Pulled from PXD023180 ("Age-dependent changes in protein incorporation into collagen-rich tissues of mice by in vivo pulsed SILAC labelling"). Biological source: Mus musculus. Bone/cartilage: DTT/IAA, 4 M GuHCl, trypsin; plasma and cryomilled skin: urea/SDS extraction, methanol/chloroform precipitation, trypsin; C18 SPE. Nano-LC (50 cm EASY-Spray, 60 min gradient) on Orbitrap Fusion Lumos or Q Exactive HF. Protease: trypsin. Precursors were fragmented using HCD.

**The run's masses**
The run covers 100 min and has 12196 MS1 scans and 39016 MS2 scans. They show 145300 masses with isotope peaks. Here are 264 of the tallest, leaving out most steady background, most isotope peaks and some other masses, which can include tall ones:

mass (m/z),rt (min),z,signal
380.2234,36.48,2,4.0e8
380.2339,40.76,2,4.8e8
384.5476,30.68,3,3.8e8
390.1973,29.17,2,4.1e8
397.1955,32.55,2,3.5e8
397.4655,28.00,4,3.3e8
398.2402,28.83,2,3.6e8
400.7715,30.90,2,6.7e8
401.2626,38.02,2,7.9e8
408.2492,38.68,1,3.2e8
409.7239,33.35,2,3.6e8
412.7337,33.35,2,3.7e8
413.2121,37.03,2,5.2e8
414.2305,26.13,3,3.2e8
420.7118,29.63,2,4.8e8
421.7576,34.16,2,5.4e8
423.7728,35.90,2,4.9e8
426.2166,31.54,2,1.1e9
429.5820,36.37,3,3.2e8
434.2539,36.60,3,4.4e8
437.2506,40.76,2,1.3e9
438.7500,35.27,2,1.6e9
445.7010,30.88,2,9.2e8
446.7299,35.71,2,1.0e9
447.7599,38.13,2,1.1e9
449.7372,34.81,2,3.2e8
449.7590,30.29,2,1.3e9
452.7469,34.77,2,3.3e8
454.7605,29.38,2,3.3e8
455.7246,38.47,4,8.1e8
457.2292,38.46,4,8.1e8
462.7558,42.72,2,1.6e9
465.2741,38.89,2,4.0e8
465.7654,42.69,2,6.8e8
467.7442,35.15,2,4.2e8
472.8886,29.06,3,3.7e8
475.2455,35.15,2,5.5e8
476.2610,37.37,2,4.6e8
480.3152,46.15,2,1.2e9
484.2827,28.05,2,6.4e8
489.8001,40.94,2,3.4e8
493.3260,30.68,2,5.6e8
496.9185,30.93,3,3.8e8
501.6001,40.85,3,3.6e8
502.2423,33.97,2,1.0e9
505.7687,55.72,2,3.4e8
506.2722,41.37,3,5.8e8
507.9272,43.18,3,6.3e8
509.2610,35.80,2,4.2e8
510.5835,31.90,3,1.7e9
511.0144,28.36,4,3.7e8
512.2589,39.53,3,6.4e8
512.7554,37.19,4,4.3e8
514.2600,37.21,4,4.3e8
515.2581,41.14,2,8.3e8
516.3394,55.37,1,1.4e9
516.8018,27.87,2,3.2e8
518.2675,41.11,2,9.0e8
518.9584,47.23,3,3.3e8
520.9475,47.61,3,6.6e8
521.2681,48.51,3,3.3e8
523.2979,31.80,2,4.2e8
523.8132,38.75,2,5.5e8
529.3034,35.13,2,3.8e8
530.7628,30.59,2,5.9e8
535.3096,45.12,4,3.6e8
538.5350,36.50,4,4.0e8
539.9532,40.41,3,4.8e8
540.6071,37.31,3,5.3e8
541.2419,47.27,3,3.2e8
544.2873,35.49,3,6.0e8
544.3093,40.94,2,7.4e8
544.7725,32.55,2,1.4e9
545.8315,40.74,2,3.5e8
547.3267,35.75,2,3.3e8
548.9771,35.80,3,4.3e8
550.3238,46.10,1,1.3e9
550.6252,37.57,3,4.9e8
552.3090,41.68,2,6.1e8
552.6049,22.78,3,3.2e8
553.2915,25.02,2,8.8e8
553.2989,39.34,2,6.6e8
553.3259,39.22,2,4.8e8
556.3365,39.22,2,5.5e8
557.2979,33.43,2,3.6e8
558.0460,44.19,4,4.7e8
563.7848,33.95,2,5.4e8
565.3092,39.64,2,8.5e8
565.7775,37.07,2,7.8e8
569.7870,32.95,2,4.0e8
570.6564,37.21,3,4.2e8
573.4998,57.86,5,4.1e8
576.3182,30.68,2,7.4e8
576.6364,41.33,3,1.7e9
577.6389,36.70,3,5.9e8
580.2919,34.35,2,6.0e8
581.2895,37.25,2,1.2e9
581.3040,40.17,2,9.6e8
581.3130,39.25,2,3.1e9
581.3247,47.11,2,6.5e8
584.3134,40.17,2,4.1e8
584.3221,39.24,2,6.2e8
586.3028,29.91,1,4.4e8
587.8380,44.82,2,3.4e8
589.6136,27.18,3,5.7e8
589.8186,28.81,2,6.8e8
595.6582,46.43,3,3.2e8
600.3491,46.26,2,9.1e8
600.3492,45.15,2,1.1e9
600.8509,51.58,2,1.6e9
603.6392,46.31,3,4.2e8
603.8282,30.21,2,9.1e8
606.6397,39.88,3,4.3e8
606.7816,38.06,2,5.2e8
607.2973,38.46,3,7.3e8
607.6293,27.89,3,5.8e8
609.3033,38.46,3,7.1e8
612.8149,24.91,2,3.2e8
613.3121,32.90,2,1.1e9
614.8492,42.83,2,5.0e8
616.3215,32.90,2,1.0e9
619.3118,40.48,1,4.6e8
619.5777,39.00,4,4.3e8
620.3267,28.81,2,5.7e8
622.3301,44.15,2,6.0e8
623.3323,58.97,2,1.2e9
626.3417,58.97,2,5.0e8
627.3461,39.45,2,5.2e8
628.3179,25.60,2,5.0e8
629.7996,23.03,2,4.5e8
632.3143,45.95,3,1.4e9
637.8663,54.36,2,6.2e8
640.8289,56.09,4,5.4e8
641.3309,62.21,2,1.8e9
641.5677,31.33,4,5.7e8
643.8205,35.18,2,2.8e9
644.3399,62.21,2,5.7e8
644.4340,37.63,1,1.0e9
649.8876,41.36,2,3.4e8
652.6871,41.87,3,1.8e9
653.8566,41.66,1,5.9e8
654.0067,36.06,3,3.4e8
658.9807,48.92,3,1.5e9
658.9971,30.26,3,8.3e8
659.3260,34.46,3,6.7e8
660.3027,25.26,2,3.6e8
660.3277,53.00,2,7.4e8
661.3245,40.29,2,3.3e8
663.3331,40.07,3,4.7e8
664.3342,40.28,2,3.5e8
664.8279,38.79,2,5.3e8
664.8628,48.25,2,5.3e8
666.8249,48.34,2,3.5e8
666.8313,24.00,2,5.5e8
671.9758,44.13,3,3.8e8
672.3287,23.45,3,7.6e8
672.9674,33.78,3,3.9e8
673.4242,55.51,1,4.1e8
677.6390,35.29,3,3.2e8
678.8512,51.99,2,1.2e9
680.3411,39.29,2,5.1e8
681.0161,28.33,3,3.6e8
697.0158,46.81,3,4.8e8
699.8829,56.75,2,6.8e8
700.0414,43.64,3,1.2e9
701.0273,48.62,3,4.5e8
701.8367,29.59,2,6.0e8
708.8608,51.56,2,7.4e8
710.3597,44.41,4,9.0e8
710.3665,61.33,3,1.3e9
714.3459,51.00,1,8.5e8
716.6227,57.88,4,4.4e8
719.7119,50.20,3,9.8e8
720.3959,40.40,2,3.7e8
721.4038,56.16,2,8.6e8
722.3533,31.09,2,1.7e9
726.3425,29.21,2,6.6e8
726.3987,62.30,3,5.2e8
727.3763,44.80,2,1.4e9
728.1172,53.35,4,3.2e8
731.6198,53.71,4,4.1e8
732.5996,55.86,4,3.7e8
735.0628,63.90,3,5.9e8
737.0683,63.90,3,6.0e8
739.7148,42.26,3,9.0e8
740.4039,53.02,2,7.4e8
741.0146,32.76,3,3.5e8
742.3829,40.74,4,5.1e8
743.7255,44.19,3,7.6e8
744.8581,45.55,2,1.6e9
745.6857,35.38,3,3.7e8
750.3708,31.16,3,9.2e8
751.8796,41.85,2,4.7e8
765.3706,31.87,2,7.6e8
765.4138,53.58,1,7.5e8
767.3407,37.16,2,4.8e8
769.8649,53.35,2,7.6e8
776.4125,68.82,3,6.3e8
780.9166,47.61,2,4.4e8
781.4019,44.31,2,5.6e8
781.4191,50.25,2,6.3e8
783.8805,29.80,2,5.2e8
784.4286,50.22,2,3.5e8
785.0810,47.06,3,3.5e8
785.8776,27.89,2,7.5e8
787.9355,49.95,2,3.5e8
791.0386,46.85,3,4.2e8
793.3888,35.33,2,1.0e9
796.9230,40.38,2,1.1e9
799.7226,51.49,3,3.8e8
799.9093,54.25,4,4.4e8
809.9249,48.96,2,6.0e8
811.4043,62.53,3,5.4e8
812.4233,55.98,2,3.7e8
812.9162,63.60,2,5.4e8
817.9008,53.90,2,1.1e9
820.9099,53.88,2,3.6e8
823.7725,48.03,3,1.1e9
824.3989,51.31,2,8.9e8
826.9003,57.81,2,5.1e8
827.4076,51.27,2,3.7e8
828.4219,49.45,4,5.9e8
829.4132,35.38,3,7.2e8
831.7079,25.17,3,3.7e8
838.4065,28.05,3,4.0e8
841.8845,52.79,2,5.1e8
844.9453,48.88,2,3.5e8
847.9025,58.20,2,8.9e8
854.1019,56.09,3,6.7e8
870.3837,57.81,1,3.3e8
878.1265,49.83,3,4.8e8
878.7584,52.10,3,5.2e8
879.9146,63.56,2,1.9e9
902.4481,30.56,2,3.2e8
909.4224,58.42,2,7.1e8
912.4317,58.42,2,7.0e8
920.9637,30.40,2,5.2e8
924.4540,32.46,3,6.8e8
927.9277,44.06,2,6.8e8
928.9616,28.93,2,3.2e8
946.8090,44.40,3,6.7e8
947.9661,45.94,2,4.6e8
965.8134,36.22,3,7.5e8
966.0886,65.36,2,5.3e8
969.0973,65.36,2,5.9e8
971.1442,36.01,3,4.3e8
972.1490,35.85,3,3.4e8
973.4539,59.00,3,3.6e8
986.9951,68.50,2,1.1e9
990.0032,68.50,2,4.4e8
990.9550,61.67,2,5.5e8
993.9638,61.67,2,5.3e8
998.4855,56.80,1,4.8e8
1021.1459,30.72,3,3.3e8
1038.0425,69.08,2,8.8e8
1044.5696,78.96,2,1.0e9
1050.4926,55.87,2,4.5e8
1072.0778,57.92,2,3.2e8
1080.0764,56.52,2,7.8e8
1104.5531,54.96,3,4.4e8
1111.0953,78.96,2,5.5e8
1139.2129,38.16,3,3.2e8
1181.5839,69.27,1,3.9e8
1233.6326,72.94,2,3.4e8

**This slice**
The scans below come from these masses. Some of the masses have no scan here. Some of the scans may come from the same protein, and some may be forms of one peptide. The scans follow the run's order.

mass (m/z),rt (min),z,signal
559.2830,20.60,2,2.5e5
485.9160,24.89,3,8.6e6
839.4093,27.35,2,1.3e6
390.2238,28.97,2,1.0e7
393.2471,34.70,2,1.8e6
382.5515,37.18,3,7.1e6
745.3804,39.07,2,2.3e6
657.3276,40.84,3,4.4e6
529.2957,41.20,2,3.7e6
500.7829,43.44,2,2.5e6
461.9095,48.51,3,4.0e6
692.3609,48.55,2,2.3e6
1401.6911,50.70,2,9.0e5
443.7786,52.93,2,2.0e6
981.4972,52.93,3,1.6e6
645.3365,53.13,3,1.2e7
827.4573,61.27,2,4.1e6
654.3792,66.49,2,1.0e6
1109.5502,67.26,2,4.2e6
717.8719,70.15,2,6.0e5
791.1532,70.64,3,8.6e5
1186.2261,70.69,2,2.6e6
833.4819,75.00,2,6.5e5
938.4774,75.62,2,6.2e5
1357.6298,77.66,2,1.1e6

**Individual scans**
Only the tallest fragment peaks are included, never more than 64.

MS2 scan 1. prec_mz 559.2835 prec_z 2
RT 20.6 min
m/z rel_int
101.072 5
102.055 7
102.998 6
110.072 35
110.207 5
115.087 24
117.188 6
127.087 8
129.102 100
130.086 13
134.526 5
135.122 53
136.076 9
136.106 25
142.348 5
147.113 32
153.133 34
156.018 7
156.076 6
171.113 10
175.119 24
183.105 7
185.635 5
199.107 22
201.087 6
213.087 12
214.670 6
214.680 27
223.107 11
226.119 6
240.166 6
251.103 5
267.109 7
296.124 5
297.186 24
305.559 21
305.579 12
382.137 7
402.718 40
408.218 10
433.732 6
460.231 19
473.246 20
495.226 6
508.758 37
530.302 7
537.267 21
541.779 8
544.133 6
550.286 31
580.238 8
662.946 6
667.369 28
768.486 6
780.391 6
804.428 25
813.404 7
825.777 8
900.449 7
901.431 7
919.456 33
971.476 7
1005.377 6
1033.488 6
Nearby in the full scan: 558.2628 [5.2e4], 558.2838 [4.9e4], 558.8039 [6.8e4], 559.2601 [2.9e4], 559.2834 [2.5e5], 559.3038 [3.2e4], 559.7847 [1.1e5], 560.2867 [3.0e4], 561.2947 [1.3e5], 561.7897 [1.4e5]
Peak assignments:
153.133,y(1) +K(+6)
240.166,y(2) +S
297.186,y(3) +G
667.369,y(6) +EIQ
804.428,y(7) +H
402.718,y(7)(2+)
919.456,y(8) +D
460.231,y(8)(2+)
508.758,y(9)(2+) +P
199.107,b(2) +TP
580.238,b(5) +DHE
135.122,y(1)-18
136.106,y(1)-17
408.218,y(4)-17
296.124,b(3)-18
171.113,a(2)
213.087,int(PD)
267.109,int(HE)
382.137,int(DHE)
101.072,imm Q
102.055,imm E
110.072,imm H
Suggested sequence: TPDHEIQGSK(+6), probability 99%
From: Myotilin (Myot, Q9JIF9)

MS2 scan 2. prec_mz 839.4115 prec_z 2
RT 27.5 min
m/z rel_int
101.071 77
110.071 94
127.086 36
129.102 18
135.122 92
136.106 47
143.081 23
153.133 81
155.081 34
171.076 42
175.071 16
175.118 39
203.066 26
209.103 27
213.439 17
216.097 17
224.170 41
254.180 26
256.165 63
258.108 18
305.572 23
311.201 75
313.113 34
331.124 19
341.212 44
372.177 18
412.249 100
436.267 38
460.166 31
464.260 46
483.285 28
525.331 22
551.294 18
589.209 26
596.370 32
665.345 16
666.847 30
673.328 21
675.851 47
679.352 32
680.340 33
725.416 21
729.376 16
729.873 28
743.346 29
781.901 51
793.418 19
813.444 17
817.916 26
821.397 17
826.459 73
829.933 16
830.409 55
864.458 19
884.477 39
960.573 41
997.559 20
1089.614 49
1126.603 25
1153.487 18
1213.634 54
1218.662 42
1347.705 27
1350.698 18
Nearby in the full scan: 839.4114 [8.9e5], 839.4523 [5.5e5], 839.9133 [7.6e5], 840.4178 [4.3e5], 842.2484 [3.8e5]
Peak assignments:
153.133,y(1) +K(+6)
224.170,y(2) +A
311.201,y(3) +S
412.249,y(4) +T
525.331,y(5) +L
596.370,y(6) +A
725.416,y(7) +E
826.459,y(8) +T
960.573,y(9) +K(+6)
1089.614,y(10) +E
1218.662,y(11) +E
1347.705,y(12) +E
781.901,y(14)(2+) +SQ
203.066,b(2) +DS
331.124,b(3) +Q
460.166,b(4) +E
589.209,b(5) +E
1153.487,b(10)
135.122,y(1)-18
136.106,y(1)-17
665.345,y(12)-18(2+)
729.376,y(13)-18(2+)
729.873,y(13)-17(2+)
313.113,b(3)-18
175.071,a(2)
830.409,p-18(2+)
216.097,int(SQ)
258.108,int(QE)
101.071,imm Q
Suggested sequence: DSQEEEK(+6)TEALTSAK(+6), probability 99%
From: Gelsolin (Gsn, P13020)

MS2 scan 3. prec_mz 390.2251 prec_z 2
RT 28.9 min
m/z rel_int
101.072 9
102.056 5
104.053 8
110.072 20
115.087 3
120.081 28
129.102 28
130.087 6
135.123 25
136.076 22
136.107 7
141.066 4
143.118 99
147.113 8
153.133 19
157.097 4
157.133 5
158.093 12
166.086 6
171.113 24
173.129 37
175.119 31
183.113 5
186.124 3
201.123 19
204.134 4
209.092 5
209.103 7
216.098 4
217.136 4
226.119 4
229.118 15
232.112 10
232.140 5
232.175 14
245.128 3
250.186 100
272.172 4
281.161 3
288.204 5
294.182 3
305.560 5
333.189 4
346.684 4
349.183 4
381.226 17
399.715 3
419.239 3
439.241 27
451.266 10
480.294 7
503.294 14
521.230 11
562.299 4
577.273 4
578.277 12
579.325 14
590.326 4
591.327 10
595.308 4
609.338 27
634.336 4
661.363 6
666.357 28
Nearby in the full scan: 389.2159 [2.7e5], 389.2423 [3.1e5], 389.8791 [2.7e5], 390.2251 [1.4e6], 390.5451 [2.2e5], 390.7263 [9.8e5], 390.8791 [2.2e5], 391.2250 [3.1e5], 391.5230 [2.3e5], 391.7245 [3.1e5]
Peak assignments:
153.133,y(1) +K(+6)
250.186,y(2) +P
381.226,y(3) +M
480.294,y(4) +V
609.338,y(5) +E
171.113,b(2) +AV
135.123,y(1)-18
136.107,y(1)-17
232.175,y(2)-18
232.140,y(4)-17(2+)
591.327,y(5)-18
143.118,a(2)
102.056,imm E
104.053,imm M
Suggested sequence: AVEVMPK(+6), probability 99%
From: Gelsolin (Gsn, P13020)

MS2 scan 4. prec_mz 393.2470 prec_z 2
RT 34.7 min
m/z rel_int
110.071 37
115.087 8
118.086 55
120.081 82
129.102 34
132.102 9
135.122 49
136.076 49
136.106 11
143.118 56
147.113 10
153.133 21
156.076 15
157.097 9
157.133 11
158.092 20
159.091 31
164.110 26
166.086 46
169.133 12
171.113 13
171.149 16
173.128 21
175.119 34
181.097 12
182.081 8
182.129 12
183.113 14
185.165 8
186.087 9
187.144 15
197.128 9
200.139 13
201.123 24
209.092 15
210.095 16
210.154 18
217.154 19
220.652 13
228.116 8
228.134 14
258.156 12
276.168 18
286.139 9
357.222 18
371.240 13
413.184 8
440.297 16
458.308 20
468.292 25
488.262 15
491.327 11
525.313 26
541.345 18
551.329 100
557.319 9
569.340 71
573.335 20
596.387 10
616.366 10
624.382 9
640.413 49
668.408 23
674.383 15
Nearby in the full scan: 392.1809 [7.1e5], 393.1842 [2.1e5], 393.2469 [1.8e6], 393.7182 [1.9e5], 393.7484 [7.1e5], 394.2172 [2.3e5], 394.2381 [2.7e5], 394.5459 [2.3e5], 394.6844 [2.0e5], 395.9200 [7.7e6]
Peak assignments:
118.086,y(1) +V
217.154,y(2) +V
258.156,b(2) +RT
468.292,b(4) +PI
569.340,b(5) +T
668.408,b(6) +V
551.329,b(5)-18
276.168,b(5)-18(2+)
440.297,a(4)
541.345,a(5)
640.413,a(6)
Suggested sequence: RTPITVV, probability 90%
From: Gelsolin (Gsn, P13020)

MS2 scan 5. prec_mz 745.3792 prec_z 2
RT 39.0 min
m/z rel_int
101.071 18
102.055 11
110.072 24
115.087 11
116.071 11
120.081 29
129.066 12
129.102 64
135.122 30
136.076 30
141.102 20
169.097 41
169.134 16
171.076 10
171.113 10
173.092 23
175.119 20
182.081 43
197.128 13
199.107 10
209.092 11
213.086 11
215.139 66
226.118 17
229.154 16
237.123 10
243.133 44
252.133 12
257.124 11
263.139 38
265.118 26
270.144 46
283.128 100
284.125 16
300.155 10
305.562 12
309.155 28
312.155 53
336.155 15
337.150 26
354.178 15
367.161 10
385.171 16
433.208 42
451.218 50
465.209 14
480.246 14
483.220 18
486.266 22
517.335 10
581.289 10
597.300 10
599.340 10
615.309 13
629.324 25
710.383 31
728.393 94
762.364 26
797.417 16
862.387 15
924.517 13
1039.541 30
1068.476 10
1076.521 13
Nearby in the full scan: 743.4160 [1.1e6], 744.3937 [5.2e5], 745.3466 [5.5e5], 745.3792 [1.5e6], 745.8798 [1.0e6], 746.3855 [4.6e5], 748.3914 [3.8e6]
Peak assignments:
182.081,y(1) +Y
283.128,y(2) +T
451.218,y(4) +PA
762.364,y(7) +PVD
243.133,b(2) +IE
300.155,b(3) +G
629.324,b(6) +SNK
728.393,b(7) +V
924.517,b(9) +PV
1039.541,b(10) +D
265.118,y(2)-18
336.155,y(3)-18
433.208,y(4)-18
486.266,y(9)-18(2+)
615.309,y(12)-18(2+)
483.220,b(5)-18
710.383,b(7)-18
215.139,a(2)
141.102,int(PA-28)
169.097,int(PA)
169.134,int(VP-28)
173.092,int(AT)
197.128,int(VP)
213.086,int(DP)
252.133,int(PAT-18)
270.144,int(PAT)
284.125,int(DPA)
312.155,int(PVD)
385.171,int(DPAT)
480.246,int(PVDPA)
581.289,int(PVDPAT)
102.055,imm E
136.076,imm Y
Suggested sequence: IEGSNKVPVDPATY, probability 99%
From: Gelsolin (Gsn, P13020)

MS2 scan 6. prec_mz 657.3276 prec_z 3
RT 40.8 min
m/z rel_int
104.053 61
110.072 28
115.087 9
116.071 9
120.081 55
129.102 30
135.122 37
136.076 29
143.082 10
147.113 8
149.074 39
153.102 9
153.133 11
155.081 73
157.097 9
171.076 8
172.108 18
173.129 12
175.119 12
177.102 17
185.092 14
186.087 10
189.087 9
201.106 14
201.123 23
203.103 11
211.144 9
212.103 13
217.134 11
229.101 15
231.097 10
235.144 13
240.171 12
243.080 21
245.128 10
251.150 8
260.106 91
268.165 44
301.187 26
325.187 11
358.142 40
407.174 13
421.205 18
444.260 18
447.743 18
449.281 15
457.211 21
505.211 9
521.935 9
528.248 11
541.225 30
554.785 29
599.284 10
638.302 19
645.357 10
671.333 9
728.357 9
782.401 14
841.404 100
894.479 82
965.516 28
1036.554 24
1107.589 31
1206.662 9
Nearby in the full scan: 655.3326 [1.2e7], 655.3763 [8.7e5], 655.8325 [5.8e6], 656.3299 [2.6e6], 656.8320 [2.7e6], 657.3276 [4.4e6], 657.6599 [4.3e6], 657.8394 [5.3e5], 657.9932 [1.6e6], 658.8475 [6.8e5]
Peak assignments:
147.113,y(1) +K
301.187,y(3) +PG
894.479,y(9)
447.743,y(9)(2+)
965.516,y(10) +A
1036.554,y(11) +A
1107.589,y(12) +A
1206.662,y(13) +V
782.401,y(16)(2+) +PME
521.935,y(16)(3+)
260.106,b(2) +MQ
407.174,b(3) +F
129.102,y(1)-18
243.080,b(2)-17
358.142,int(PME)
457.211,int(PMEV)
505.211,int(FPME)
528.248,int(PMEVA)
599.284,int(PMEVAA)
104.053,imm M
120.081,imm F
Suggested sequence: MQFPMEVAAAP(ox)GRP(ox)GPPGK, probability 60%
From: Collagen alpha-1(XVI) chain (Col16a1, Q8BLX7), if the peptide is right

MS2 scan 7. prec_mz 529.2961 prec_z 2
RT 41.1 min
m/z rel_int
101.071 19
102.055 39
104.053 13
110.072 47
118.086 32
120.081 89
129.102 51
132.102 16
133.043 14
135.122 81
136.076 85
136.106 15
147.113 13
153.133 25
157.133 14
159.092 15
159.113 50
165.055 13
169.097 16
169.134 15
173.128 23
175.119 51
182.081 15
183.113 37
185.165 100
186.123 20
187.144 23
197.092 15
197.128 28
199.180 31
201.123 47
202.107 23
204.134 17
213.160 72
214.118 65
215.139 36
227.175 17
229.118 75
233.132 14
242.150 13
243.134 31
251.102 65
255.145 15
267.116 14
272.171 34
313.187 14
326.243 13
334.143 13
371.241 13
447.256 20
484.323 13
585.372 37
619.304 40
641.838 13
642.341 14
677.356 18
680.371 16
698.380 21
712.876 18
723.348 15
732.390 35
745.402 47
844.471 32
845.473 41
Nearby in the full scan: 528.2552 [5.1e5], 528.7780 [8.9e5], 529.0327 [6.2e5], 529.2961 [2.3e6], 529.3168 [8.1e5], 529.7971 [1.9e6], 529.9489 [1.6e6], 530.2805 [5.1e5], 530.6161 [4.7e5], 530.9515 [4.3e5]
Peak assignments:
175.119,y(1) +R
272.171,y(2) +P
371.241,y(3) +V
484.323,y(4) +L
585.372,y(5) +T
745.402,y(6) +C(cam)
844.471,y(7) +V
214.118,b(2) +VN
313.187,b(3) +V
255.145,y(2)-17
197.092,b(2)-17
186.123,a(2)
133.043,imm C(cam)
Suggested sequence: VNVC(cam)TLVPR, probability 99%
From: Neutrophil elastase (Elane, Q3UP87)

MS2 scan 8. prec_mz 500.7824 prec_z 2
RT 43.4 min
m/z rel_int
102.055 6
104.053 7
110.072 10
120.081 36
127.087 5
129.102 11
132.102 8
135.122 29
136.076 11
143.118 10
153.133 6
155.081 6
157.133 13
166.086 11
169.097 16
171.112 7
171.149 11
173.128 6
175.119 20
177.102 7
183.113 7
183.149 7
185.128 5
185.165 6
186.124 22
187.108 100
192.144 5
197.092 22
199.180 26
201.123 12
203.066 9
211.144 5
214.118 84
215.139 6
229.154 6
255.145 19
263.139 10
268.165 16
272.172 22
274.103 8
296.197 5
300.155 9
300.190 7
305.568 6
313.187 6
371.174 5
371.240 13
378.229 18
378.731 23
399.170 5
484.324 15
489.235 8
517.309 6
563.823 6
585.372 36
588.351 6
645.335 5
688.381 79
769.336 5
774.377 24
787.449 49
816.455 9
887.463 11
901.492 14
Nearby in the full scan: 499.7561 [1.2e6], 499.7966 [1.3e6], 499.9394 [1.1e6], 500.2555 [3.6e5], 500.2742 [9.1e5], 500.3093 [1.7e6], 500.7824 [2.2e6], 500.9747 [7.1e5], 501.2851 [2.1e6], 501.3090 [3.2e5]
Compared with scan 7, this peptide measures about 57.03 Da lighter. Shared peaks include scan 7's b(2), b(3), y(1), y(2), y(3), y(4) and y(5). Shifted by that mass: scan 7's y(6) to 688.381, y(7) to 787.449.
Peak assignments:
175.119,y(1) +R
272.172,y(2) +P
371.240,y(3) +V
484.324,y(4) +L
585.372,y(5) +T
688.381,y(6) +C
787.449,y(7) +V
901.492,y(8) +N
214.118,b(2) +VN
313.187,b(3) +V
255.145,y(2)-17
197.092,b(2)-17
399.170,b(4)-17
186.124,a(2)
215.139,int(TL)
Suggested sequence: VNVCTLVPR, probability 99%
From: Neutrophil elastase (Elane, Q3UP87)

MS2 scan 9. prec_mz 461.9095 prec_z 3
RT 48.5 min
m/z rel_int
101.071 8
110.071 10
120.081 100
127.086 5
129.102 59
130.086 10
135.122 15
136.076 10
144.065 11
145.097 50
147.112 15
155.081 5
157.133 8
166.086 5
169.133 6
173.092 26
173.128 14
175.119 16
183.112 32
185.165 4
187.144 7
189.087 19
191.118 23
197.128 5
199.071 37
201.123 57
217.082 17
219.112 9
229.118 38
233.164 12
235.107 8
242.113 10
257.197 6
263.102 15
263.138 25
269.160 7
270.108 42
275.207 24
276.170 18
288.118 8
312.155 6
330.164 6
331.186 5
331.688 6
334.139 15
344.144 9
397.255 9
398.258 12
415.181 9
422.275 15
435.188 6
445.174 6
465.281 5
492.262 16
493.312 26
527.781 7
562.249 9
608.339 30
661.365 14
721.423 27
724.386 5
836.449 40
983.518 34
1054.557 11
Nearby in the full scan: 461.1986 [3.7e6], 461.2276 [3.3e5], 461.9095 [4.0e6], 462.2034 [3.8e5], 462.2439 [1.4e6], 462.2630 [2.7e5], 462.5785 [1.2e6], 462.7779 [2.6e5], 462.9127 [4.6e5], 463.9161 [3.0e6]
Peak assignments:
147.112,y(1) +K
275.207,y(2) +K
422.275,y(3) +F
493.312,y(4) +A
608.339,y(5) +D
721.423,y(6) +L
836.449,y(7) +D
983.518,y(8) +F
492.262,y(8)(2+)
1054.557,y(9) +A
527.781,y(9)(2+)
229.118,b(2) +LD
330.164,b(3) +T
129.102,y(1)-18
130.086,y(1)-17
257.197,y(2)-18
312.155,b(3)-18
201.123,a(2)
145.097,int(TA-28)
155.081,int(TA-18)
173.092,int(TA)
189.087,int(DT-28)
191.118,int(AF-28)
199.071,int(DT-18)
217.082,int(DT)
219.112,int(AF)
235.107,int(FD-28)
263.102,int(FD)
270.108,int(DTA-18)
276.170,int(FK)
288.118,int(DTA)
334.139,int(AFD)
344.144,int(DLD)
415.181,int(DLDA)
435.188,int(DTAF)
120.081,imm F
Suggested sequence: LDTAFDLDAFKK, probability 99%
From: 2-oxoglutarate dehydrogenase complex component E1 (Ogdh, Q60597)

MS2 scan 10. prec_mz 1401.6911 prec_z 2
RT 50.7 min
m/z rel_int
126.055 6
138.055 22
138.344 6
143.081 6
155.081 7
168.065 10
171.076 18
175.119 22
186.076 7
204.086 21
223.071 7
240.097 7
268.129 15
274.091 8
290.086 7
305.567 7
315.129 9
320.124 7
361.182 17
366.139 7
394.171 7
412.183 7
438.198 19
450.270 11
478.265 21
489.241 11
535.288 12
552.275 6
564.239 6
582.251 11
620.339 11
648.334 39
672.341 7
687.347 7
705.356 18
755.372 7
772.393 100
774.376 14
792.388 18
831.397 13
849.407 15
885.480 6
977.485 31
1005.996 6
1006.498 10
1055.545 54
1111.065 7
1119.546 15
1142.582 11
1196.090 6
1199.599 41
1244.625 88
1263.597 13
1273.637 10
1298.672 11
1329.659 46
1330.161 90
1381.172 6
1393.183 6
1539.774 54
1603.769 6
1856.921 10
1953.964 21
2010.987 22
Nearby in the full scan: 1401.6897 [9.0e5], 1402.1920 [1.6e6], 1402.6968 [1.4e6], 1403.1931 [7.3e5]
Peak assignments:
175.119,y(1) +R
361.182,y(3) +GE
489.241,y(4) +Q
772.393,y(7) +P(ox)GL
885.480,y(8) +L
1055.545,y(10) +P(ox)G
1142.582,y(11) +S
1199.599,y(12) +G
1298.672,y(13) +V
1539.774,y(16) +P(ox)GA
1856.921,y(19) +P(ox)GF
1953.964,y(20) +P
977.485,y(20)(2+)
2010.987,y(21) +G
1005.996,y(21)(2+)
1111.065,y(23)(2+) +PI
1196.090,y(25)(2+) +P(ox)G
1244.625,y(26)(2+) +P
1329.659,y(28)(2+) +P(ox)G
315.129,b(4)
412.183,b(5) +P
582.251,b(7) +P(ox)G
792.388,b(9) +PI
849.407,b(10) +G
1263.597,b(14)
1603.769,b(18)
755.372,y(7)-17
705.356,y(15)-17(2+)
240.097,b(3)-18
394.171,b(5)-18
564.239,b(7)-18
774.376,b(9)-18
831.397,b(10)-18
1393.183,p-17(2+)
143.081,int(P(ox)G-28)
155.081,int(GP)
171.076,int(P(ox)G)
268.129,int(P(ox)GP)
438.198,int(P(ox)GPP(ox)G)
478.265,int(PP(ox)GPI)
535.288,int(PP(ox)GPIG)
1006.498,y(21)(2+) isotope
1330.161,y(28)(2+) isotope
Suggested sequence: GSP(ox)GPP(ox)GPIGPP(ox)GFP(ox)GAVGSP(ox)GLP(ox)GLQGER, probability 70%
From: a variant or close relative of Collagen alpha-1(XVI) chain (Col16a1, Q8BLX7), if the peptide is right

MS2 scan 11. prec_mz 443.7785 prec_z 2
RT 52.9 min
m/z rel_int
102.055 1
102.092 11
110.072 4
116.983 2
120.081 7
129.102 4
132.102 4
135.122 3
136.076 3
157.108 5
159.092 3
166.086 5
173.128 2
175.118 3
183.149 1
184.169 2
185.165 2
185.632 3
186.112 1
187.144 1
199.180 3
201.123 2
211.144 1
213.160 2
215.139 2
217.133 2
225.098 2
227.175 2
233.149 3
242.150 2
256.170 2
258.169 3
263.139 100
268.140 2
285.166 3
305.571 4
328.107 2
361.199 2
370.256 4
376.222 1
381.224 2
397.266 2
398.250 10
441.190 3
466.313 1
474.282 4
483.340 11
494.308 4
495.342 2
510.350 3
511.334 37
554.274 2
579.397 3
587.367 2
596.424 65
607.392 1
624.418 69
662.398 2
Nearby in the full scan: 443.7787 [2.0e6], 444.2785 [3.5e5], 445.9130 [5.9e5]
Peak assignments:
166.086,y(1) +F
263.139,y(2) +P
376.222,y(3) +L
285.166,b(2) +RQ
398.250,b(3) +I
511.334,b(4) +L
256.170,b(4)(2+)
624.418,b(5) +L
268.140,b(2)-17
381.224,b(3)-17
494.308,b(4)-17
607.392,b(5)-17
370.256,a(3)
483.340,a(4)
596.424,a(5)
183.149,int(LP-28)
199.180,int(IL-28)
211.144,int(LP)
227.175,int(IL)
242.150,int(QI)
120.081,imm F
Suggested sequence: RQILLPF, probability 95%
From: 2-oxoglutarate dehydrogenase complex component E1 (Ogdh, Q60597)

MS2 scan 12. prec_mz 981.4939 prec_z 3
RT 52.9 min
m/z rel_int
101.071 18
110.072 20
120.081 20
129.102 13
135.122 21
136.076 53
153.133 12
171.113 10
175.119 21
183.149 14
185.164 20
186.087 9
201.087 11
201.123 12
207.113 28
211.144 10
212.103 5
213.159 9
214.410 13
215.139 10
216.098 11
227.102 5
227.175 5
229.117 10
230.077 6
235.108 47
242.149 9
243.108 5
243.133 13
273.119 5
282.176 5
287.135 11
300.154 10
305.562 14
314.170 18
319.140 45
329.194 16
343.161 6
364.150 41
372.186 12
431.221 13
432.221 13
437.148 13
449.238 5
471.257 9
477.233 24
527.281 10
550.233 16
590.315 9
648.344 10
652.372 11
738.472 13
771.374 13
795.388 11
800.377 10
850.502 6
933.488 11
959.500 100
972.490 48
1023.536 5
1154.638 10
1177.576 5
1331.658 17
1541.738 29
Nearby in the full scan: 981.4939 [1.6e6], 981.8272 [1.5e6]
Peak assignments:
153.133,y(1) +K(+6)
431.221,y(3) +YD
652.372,y(5) +SK(+6)
1023.536,y(8) +EEI
1541.738,y(12)
771.374,y(12)(2+)
235.108,b(2) +YA
364.150,b(3) +E
477.233,b(4) +L
590.315,b(5) +L
135.122,y(1)-18
207.113,a(2)
449.238,a(4)
273.119,int(SQG)
314.170,int(AEL)
372.186,int(VSQG)
101.071,imm Q
136.076,imm Y
Suggested sequence: YAELLVSQGVVNQPEYEEEISK(+6)YDK(+6), probability 90%
From: 2-oxoglutarate dehydrogenase complex component E1 (Ogdh, Q60597)

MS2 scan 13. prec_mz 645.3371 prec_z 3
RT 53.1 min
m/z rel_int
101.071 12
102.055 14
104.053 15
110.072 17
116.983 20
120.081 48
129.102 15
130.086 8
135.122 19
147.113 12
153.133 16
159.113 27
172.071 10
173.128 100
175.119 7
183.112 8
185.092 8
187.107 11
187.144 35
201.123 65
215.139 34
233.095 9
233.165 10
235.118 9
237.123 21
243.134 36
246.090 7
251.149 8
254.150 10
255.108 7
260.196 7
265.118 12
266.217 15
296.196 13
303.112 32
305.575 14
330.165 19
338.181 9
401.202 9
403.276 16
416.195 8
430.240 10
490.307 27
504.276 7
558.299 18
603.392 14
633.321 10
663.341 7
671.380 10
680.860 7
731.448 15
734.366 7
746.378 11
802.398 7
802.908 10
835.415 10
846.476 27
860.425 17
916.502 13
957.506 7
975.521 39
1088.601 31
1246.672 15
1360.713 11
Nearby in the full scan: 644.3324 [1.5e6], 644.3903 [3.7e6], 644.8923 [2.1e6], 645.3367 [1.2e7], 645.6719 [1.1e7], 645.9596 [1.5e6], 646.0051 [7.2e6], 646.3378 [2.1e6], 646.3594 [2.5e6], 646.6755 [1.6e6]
Peak assignments:
153.133,y(1) +K(+6)
266.217,y(2) +L
403.276,y(3) +H
490.307,y(4) +S
603.392,y(5) +L
731.448,y(6) +Q
846.476,y(7) +D
975.521,y(8) +E
1088.601,y(9) +L
1246.672,y(11) +GT
1360.713,y(12) +N
680.860,y(12)(2+)
746.378,y(13)(2+) +M
201.123,b(2) +IS
135.122,y(1)-18
957.506,y(8)-18
183.112,b(2)-18
296.196,b(3)-18
173.128,a(2)
172.071,int(NG)
187.144,int(TL-28)
215.139,int(TL)
243.134,int(IE)
246.090,int(MN)
251.149,int(HL)
303.112,int(MNG)
330.165,int(SIE)
338.181,int(LSH)
401.202,int(GTLE)
101.071,imm Q
102.055,imm E
104.053,imm M
110.072,imm H
Suggested sequence: ISIEMNGTLEDQLSHLK(+6), probability 99%
From: Alpha-actinin-4 (Actn4, P57780)

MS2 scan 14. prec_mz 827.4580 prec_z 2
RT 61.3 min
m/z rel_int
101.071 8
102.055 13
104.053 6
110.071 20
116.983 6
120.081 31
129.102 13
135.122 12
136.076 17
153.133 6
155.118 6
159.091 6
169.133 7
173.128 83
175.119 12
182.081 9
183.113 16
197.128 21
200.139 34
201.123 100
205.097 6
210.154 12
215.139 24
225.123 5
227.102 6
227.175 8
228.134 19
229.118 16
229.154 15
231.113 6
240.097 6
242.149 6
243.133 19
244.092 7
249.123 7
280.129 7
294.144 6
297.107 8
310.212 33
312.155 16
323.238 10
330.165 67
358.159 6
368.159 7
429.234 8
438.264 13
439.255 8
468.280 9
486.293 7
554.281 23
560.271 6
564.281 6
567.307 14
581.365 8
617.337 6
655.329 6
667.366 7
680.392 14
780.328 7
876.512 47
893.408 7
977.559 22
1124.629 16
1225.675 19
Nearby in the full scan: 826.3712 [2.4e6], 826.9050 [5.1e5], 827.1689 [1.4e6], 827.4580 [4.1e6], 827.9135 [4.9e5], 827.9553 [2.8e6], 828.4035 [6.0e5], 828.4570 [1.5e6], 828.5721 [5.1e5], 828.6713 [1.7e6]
Peak assignments:
153.133,y(1) +K(+6)
210.154,y(2) +G
323.238,y(3) +I
438.264,y(4) +D
567.307,y(5) +E
680.392,y(6) +I
876.512,y(8) +PV
977.559,y(9) +T
1124.629,y(10) +F
1225.675,y(11) +T
201.123,b(2) +SL
330.165,b(3) +E
429.234,b(4) +V
135.122,y(1)-18
183.113,b(2)-18
312.155,b(3)-18
173.128,a(2)
169.133,int(PV-28)
197.128,int(PV)
215.139,int(LE-28)
225.123,int(LE-18)
229.118,int(EV)
231.113,int(TF-18)
243.133,int(LE)
249.123,int(TF)
310.212,int(PVI)
358.159,int(IED)
439.255,int(PVIE)
554.281,int(PVIED)
667.366,int(PVIEDI)
102.055,imm E
120.081,imm F
Suggested sequence: SLEVTFTPVIEDIGK(+6), probability 99%
From: Vascular cell adhesion protein 1 (Vcam1, P29533)

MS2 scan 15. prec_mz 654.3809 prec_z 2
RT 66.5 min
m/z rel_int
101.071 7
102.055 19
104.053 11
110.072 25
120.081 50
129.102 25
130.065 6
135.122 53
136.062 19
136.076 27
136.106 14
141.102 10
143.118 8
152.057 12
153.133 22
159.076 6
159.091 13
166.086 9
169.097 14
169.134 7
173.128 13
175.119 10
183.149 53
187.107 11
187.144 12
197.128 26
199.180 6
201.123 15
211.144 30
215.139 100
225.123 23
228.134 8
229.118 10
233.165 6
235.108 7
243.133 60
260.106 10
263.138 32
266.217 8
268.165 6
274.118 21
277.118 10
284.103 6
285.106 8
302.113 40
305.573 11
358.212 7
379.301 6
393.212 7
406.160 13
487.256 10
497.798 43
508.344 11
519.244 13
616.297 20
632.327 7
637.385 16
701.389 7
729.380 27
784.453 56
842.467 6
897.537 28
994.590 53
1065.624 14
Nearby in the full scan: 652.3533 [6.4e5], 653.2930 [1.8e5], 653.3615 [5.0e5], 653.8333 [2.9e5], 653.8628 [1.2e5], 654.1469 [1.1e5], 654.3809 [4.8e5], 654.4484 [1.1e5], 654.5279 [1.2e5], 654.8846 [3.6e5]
Peak assignments:
153.133,y(1) +K(+6)
266.217,y(2) +I
379.301,y(3) +L
508.344,y(4) +E
637.385,y(5) +E
784.453,y(6) +F
897.537,y(7) +L
994.590,y(8) +P
497.798,y(8)(2+)
1065.624,y(9) +A
243.133,b(2) +EL
135.122,y(1)-18
136.106,y(1)-17
225.123,b(2)-18
393.212,b(4)-18
102.055,a(1)
215.139,a(2)
141.102,int(AP-28)
169.097,int(AP)
183.149,int(PL-28)
211.144,int(PL)
277.118,int(FE)
358.212,int(PLF)
406.160,int(FEE)
487.256,int(PLFE)
519.244,int(LFEE)
616.297,int(PLFEE)
729.380,int(PLFEEL)
120.081,imm F
Suggested sequence: ELAPLFEELIK(+6), probability 99%
From: Ragulator complex protein LAMTOR3 (Lamtor3, O88653)

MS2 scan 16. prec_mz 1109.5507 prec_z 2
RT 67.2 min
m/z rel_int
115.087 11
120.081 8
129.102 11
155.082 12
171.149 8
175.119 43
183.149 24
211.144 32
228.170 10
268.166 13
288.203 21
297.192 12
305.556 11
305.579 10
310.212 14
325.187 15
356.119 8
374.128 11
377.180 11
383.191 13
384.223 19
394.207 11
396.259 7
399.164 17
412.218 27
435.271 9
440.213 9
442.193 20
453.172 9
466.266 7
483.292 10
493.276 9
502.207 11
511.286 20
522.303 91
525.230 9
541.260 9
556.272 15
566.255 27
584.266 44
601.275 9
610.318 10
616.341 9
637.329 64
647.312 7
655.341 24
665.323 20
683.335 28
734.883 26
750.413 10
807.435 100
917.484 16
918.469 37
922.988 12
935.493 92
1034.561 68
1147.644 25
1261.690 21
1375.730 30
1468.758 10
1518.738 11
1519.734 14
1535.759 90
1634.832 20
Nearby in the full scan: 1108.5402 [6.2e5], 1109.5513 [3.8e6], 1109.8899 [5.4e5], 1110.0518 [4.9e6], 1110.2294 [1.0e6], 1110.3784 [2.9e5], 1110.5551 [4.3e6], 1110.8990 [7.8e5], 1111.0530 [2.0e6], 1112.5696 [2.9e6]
Peak assignments:
175.119,y(1) +R
288.203,y(2) +I
435.271,y(3) +F
522.303,y(4) +S
637.329,y(5) +D
750.413,y(6) +I
807.435,y(7) +G
935.493,y(8) +Q
1034.561,y(9) +V
1147.644,y(10) +L
1261.690,y(11) +N
1375.730,y(12) +N
1535.759,y(13) +C(cam)
1634.832,y(14) +V
922.988,y(16)(2+) +PL
374.128,b(5)
584.266,b(7) +PL
683.335,b(8) +V
917.484,y(8)-18
918.469,y(8)-17
1518.738,y(13)-17
356.119,b(5)-18
453.172,b(6)-18
566.255,b(7)-18
665.323,b(8)-18
556.272,a(7)
655.341,a(8)
155.082,int(GP)
183.149,int(PL-28)
211.144,int(PL)
268.166,int(GPL)
310.212,int(PLV)
325.187,int(GGPL)
502.207,int(C(cam)NNL)
120.081,imm F
1519.734,y(13)-17 isotope
Suggested sequence: GDSGGPLVC(cam)NNLVQGIDSFIR, probability 99%
From: Neutrophil elastase (Elane, Q3UP87)

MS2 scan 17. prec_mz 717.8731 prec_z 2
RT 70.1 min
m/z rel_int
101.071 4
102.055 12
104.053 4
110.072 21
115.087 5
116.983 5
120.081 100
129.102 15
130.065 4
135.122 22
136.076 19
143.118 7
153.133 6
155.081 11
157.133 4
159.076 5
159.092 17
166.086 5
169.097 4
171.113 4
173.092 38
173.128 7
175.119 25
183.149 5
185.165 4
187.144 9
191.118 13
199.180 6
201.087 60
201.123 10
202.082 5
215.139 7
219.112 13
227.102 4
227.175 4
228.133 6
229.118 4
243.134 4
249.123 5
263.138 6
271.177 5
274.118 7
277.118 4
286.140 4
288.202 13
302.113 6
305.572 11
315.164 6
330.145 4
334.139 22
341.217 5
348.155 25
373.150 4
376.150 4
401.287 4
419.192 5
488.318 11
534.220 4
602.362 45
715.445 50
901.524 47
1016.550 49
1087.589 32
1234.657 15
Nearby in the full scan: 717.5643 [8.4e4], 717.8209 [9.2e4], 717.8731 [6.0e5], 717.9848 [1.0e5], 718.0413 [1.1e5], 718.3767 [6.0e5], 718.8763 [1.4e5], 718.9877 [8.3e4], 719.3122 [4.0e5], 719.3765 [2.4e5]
Peak assignments:
175.119,y(1) +R
288.202,y(2) +I
401.287,y(3) +I
488.318,y(4) +S
602.362,y(5) +N
715.445,y(6) +I
901.524,y(7) +W
1016.550,y(8) +D
1087.589,y(9) +A
1234.657,y(10) +F
201.087,b(2) +AE
348.155,b(3) +F
419.192,b(4) +A
534.220,b(5) +D
271.177,y(2)-17
330.145,b(3)-18
173.092,a(2)
173.128,int(SI-28)
191.118,int(FA-28)
199.180,int(II-28)
201.123,int(SI)
202.082,int(NS)
219.112,int(FA)
227.175,int(II)
228.133,int(IN)
249.123,int(EF-28)
274.118,int(DW-28)
277.118,int(EF)
302.113,int(DW)
315.164,int(INS)
334.139,int(FAD)
373.150,int(ADW)
102.055,imm E
120.081,imm F
159.092,imm W
Suggested sequence: AEFADWINSIIR, probability 99%
From: Neutrophil elastase (Elane, Q3UP87)

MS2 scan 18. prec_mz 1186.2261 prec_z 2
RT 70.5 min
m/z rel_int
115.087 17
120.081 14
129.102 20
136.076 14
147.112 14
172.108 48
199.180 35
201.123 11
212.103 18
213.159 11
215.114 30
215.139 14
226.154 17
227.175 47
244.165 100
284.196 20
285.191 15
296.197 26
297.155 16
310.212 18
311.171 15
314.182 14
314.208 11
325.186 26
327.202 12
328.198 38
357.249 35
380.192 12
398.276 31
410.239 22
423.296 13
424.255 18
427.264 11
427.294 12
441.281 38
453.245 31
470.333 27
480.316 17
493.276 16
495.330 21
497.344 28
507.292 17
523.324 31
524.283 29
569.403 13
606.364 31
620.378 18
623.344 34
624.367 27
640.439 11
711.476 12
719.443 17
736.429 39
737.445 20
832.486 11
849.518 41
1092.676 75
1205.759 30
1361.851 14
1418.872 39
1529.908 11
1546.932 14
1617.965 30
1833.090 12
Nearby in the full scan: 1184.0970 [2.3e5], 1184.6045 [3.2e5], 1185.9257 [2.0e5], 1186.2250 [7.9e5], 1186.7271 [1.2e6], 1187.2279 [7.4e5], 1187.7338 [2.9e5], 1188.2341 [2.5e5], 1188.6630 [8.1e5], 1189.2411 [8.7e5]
Peak assignments:
147.112,y(1) +K
244.165,y(2) +P
357.249,y(3) +L
470.333,y(4) +L
569.403,y(5) +V
640.439,y(6) +A
1092.676,y(10)
1205.759,y(11) +L
1361.851,y(13) +GV
1418.872,y(14) +G
1546.932,y(15) +Q
1617.965,y(16) +A
227.175,b(2) +LL
284.196,b(3) +G
441.281,b(4) +R(cit)
129.102,y(1)-18
226.154,y(2)-18
1529.908,y(15)-17
424.255,b(4)-17
523.324,b(5)-17
624.367,b(6)-17
199.180,a(2)
201.123,int(VT)
212.103,int(PN)
213.159,int(VL)
215.114,int(GR(cit))
215.139,int(TI)
296.197,int(VTI-18)
310.212,int(VLP)
314.182,int(GR(cit)V)
314.208,int(VTI)
325.186,int(LPN)
327.202,int(GGVL)
328.198,int(LGR(cit))
423.296,int(VLLP)
427.264,int(LGR(cit)V)
453.245,int(PNIQ)
524.283,int(PNIQA)
Suggested sequence: LLGR(cit)VTIAQGGVLPNIQAVLLPK, probability 90%
From: Histone H2A type 1-B (H2ac4, C0HKE1) (or a close relative)

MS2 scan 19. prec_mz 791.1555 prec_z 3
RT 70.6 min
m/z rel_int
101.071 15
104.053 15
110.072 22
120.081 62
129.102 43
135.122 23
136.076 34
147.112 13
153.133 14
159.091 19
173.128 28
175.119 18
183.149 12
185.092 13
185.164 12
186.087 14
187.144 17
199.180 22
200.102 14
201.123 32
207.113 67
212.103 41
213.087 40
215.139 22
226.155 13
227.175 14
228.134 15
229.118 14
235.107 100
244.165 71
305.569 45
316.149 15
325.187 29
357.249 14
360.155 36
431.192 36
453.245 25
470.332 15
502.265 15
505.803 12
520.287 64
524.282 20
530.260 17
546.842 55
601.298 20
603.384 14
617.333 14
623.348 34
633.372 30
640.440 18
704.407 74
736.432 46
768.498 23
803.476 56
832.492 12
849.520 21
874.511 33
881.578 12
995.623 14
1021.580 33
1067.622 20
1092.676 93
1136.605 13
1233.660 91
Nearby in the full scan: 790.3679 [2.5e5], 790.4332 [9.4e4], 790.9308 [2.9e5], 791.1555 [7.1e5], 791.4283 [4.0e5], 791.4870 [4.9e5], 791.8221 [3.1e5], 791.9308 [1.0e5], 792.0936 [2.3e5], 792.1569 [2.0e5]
Same neutral mass as scan 18, in a different charge state and at about the same time. Recurring here: scan 18's b(2), y(1), y(2), y(3), y(4), y(6) and y(10).
Peak assignments:
147.112,y(1) +K
244.165,y(2) +P
357.249,y(3) +L
470.332,y(4) +L
640.440,y(6) +AV
768.498,y(7) +Q
881.578,y(8) +I
995.623,y(9) +N
1092.676,y(10) +P
546.842,y(10)(2+)
603.384,y(11)(2+) +L
227.175,b(2) +LL
505.803,b(10)(2+)
1067.622,b(11) +G
129.102,y(1)-18
226.155,y(2)-18
199.180,a(2)
325.187,int(LPN)
453.245,int(PNIQ)
524.282,int(PNIQA)
623.348,int(PNIQAV)
101.071,imm Q
Suggested sequence: LLGR(cit)VTIAQGGVLPNIQAVLLPK, probability 90%
From: Histone H2A type 1-B (H2ac4, C0HKE1) (or a close relative)

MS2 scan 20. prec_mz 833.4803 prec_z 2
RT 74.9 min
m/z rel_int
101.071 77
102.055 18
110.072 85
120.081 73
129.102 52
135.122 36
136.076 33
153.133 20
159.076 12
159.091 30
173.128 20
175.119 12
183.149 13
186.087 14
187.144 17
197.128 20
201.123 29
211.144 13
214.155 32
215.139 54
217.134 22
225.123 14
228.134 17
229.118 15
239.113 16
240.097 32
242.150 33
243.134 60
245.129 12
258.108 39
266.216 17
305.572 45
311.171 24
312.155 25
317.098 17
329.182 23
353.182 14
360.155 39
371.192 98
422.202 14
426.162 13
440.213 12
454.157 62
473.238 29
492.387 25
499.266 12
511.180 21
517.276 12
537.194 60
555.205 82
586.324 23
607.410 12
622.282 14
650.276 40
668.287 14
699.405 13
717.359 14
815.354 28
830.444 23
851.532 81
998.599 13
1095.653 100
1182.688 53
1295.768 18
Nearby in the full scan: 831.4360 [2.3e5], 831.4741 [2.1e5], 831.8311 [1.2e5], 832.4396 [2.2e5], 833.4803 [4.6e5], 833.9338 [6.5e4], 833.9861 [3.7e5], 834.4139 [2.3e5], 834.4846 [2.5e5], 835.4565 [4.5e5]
Peak assignments:
153.133,y(1) +K(+6)
266.216,y(2) +L
492.387,y(4) +LL
607.410,y(5) +D
851.532,y(7) +PF
998.599,y(8) +F
1095.653,y(9) +P
1182.688,y(10) +S
1295.768,y(11) +L
243.134,b(2) +IE
371.192,b(3) +Q
135.122,y(1)-18
225.123,b(2)-18
353.182,b(3)-18
215.139,a(2)
311.171,int(QLS-18)
329.182,int(QLS)
360.155,int(PFD)
473.238,int(PFDL)
586.324,int(PFDLL)
699.405,int(PFDLLL)
717.359,int(PFPFDL)
101.071,imm Q
102.055,imm E
120.081,imm F
Suggested sequence: IEQLSPFPFDLLLK(+6), probability 99%
From: 2-oxoglutarate dehydrogenase complex component E1 (Ogdh, Q60597)

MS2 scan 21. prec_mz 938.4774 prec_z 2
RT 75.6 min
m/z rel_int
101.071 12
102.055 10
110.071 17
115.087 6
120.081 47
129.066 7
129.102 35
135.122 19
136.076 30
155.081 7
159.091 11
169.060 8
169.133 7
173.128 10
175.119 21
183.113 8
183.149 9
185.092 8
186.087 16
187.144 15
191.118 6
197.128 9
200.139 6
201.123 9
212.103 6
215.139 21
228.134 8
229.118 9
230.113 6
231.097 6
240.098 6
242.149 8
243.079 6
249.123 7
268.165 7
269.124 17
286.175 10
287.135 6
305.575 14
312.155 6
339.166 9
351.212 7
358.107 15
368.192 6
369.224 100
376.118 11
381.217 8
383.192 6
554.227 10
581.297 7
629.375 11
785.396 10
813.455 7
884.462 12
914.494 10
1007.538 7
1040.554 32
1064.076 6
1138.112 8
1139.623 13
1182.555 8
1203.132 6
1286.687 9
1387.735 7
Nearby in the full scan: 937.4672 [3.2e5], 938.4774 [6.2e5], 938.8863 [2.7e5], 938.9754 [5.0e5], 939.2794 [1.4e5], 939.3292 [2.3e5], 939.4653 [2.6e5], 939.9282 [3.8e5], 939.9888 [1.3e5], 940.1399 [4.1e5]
Peak assignments: none
Suggested sequence: unassigned

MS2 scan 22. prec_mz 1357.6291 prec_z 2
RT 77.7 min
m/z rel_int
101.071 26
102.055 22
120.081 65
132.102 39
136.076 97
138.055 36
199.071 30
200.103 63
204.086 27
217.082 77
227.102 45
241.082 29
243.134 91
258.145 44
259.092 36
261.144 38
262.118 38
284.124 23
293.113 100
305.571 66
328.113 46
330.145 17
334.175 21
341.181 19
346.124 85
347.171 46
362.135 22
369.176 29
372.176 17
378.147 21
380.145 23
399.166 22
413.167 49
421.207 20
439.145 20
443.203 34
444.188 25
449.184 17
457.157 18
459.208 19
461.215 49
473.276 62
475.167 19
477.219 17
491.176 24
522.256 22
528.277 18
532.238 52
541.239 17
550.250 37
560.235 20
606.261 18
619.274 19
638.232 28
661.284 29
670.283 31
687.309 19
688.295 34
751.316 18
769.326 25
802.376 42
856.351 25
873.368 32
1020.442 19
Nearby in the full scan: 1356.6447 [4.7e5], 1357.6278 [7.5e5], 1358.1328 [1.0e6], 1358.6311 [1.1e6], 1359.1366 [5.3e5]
Peak assignments:
132.102,y(1) +L
261.144,y(2) +E
477.219,y(4) +SE
606.261,y(5) +E
769.326,y(6) +Y
200.103,b(2) +QA
347.171,b(3) +F
461.215,b(4) +N
687.309,b(6) +PE
873.368,b(8) +GE
1020.442,b(9) +F
243.134,y(2)-18
372.176,y(3)-18
459.208,y(4)-18
751.316,y(6)-18
330.145,b(3)-17
443.203,b(4)-18
444.188,b(4)-17
541.239,b(5)-17
670.283,b(6)-17
856.351,b(8)-17
101.071,a(1)
258.145,int(SGL)
284.124,int(PEG)
328.113,int(ESE-18)
334.175,int(GLY)
346.124,int(ESE)
362.135,int(YES-18)
380.145,int(YES)
413.167,int(PEGE)
421.207,int(SGLY)
475.167,int(ESEE)
560.235,int(PEGEF)
688.295,int(PEGEFQ)
102.055,imm E
120.081,imm F
136.076,imm Y
Suggested sequence: QAFNPEGEFQRLAAQ(deam)SGLYESEEL, probability 60% / QAFNPEGEFQ(deam)RLAAQSGLYESEEL, probability 20% / QAFNPEGEFQRLAAQSGLYESEEL as its M+1 isotope, probability 5%
Either deamidation, or the instrument picked a heavier isotope.
From: Myotilin (Myot, Q9JIF9)

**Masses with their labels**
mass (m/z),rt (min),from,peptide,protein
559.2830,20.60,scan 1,TPDHEIQGSK(+6),Myot
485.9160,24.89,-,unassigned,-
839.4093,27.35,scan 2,DSQEEEK(+6)TEALTSAK(+6),Gsn
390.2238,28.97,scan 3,AVEVMPK(+6),Gsn
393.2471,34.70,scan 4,RTPITVV,Gsn
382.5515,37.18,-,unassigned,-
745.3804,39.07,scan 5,IEGSNKVPVDPATY,Gsn
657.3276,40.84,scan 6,MQFPMEVAAAP(ox)GRP(ox)GPPGK (uncertain),"Col16a1, if the peptide is right"
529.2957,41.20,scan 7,VNVC(cam)TLVPR,Elane
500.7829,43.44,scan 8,VNVCTLVPR,Elane
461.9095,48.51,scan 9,LDTAFDLDAFKK,Ogdh
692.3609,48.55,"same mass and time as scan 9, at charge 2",LDTAFDLDAFKK,Ogdh
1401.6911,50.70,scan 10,GSP(ox)GPP(ox)GPIGPP(ox)GFP(ox)GAVGSP(ox)GLP(ox)GLQGER (uncertain),"a variant or close relative of Col16a1, if the peptide is right"
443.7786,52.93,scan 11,RQILLPF,Ogdh
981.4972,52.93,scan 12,YAELLVSQGVVNQPEYEEEISK(+6)YDK(+6),Ogdh
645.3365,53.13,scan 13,ISIEMNGTLEDQLSHLK(+6),Actn4
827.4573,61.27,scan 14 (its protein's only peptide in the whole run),SLEVTFTPVIEDIGK(+6),Vcam1 (rests on one peptide)
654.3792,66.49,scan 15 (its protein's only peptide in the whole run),ELAPLFEELIK(+6),Lamtor3 (rests on one peptide)
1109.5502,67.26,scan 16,GDSGGPLVC(cam)NNLVQGIDSFIR,Elane
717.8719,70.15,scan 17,AEFADWINSIIR,Elane
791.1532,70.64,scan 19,LLGR(cit)VTIAQGGVLPNIQAVLLPK,H2ac4 (or a close relative)
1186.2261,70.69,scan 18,LLGR(cit)VTIAQGGVLPNIQAVLLPK,H2ac4 (or a close relative)
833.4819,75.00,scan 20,IEQLSPFPFDLLLK(+6),Ogdh
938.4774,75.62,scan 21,unassigned,-
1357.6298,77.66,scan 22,QAFNPEGEFQRLAAQ(deam)SGLYESEEL (uncertain),Myot

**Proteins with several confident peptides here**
- Scans 1 and 22: 2 peptides of Myotilin (Myot, Q9JIF9). These scans cover residues 144-153 and 473-496 of its 496 residues.
- Scans 2, 3, 4 and 5: 4 peptides of Gelsolin (Gsn, P13020). These scans cover residues 450-463, 576-582, 712-726 and 739-745 of its 780 residues.
- Scans 7, 8, 16 and 17: 3 peptides of Neutrophil elastase (Elane, Q3UP87). These scans cover residues 184-192, 200-220 and 236-247 of its 265 residues.
- Scans 9, 11, 12 and 20: 4 peptides of 2-oxoglutarate dehydrogenase complex component E1 (Ogdh, Q60597). These scans cover residues 540-564, 844-850, 930-943 and 1010-1021 of its 1023 residues.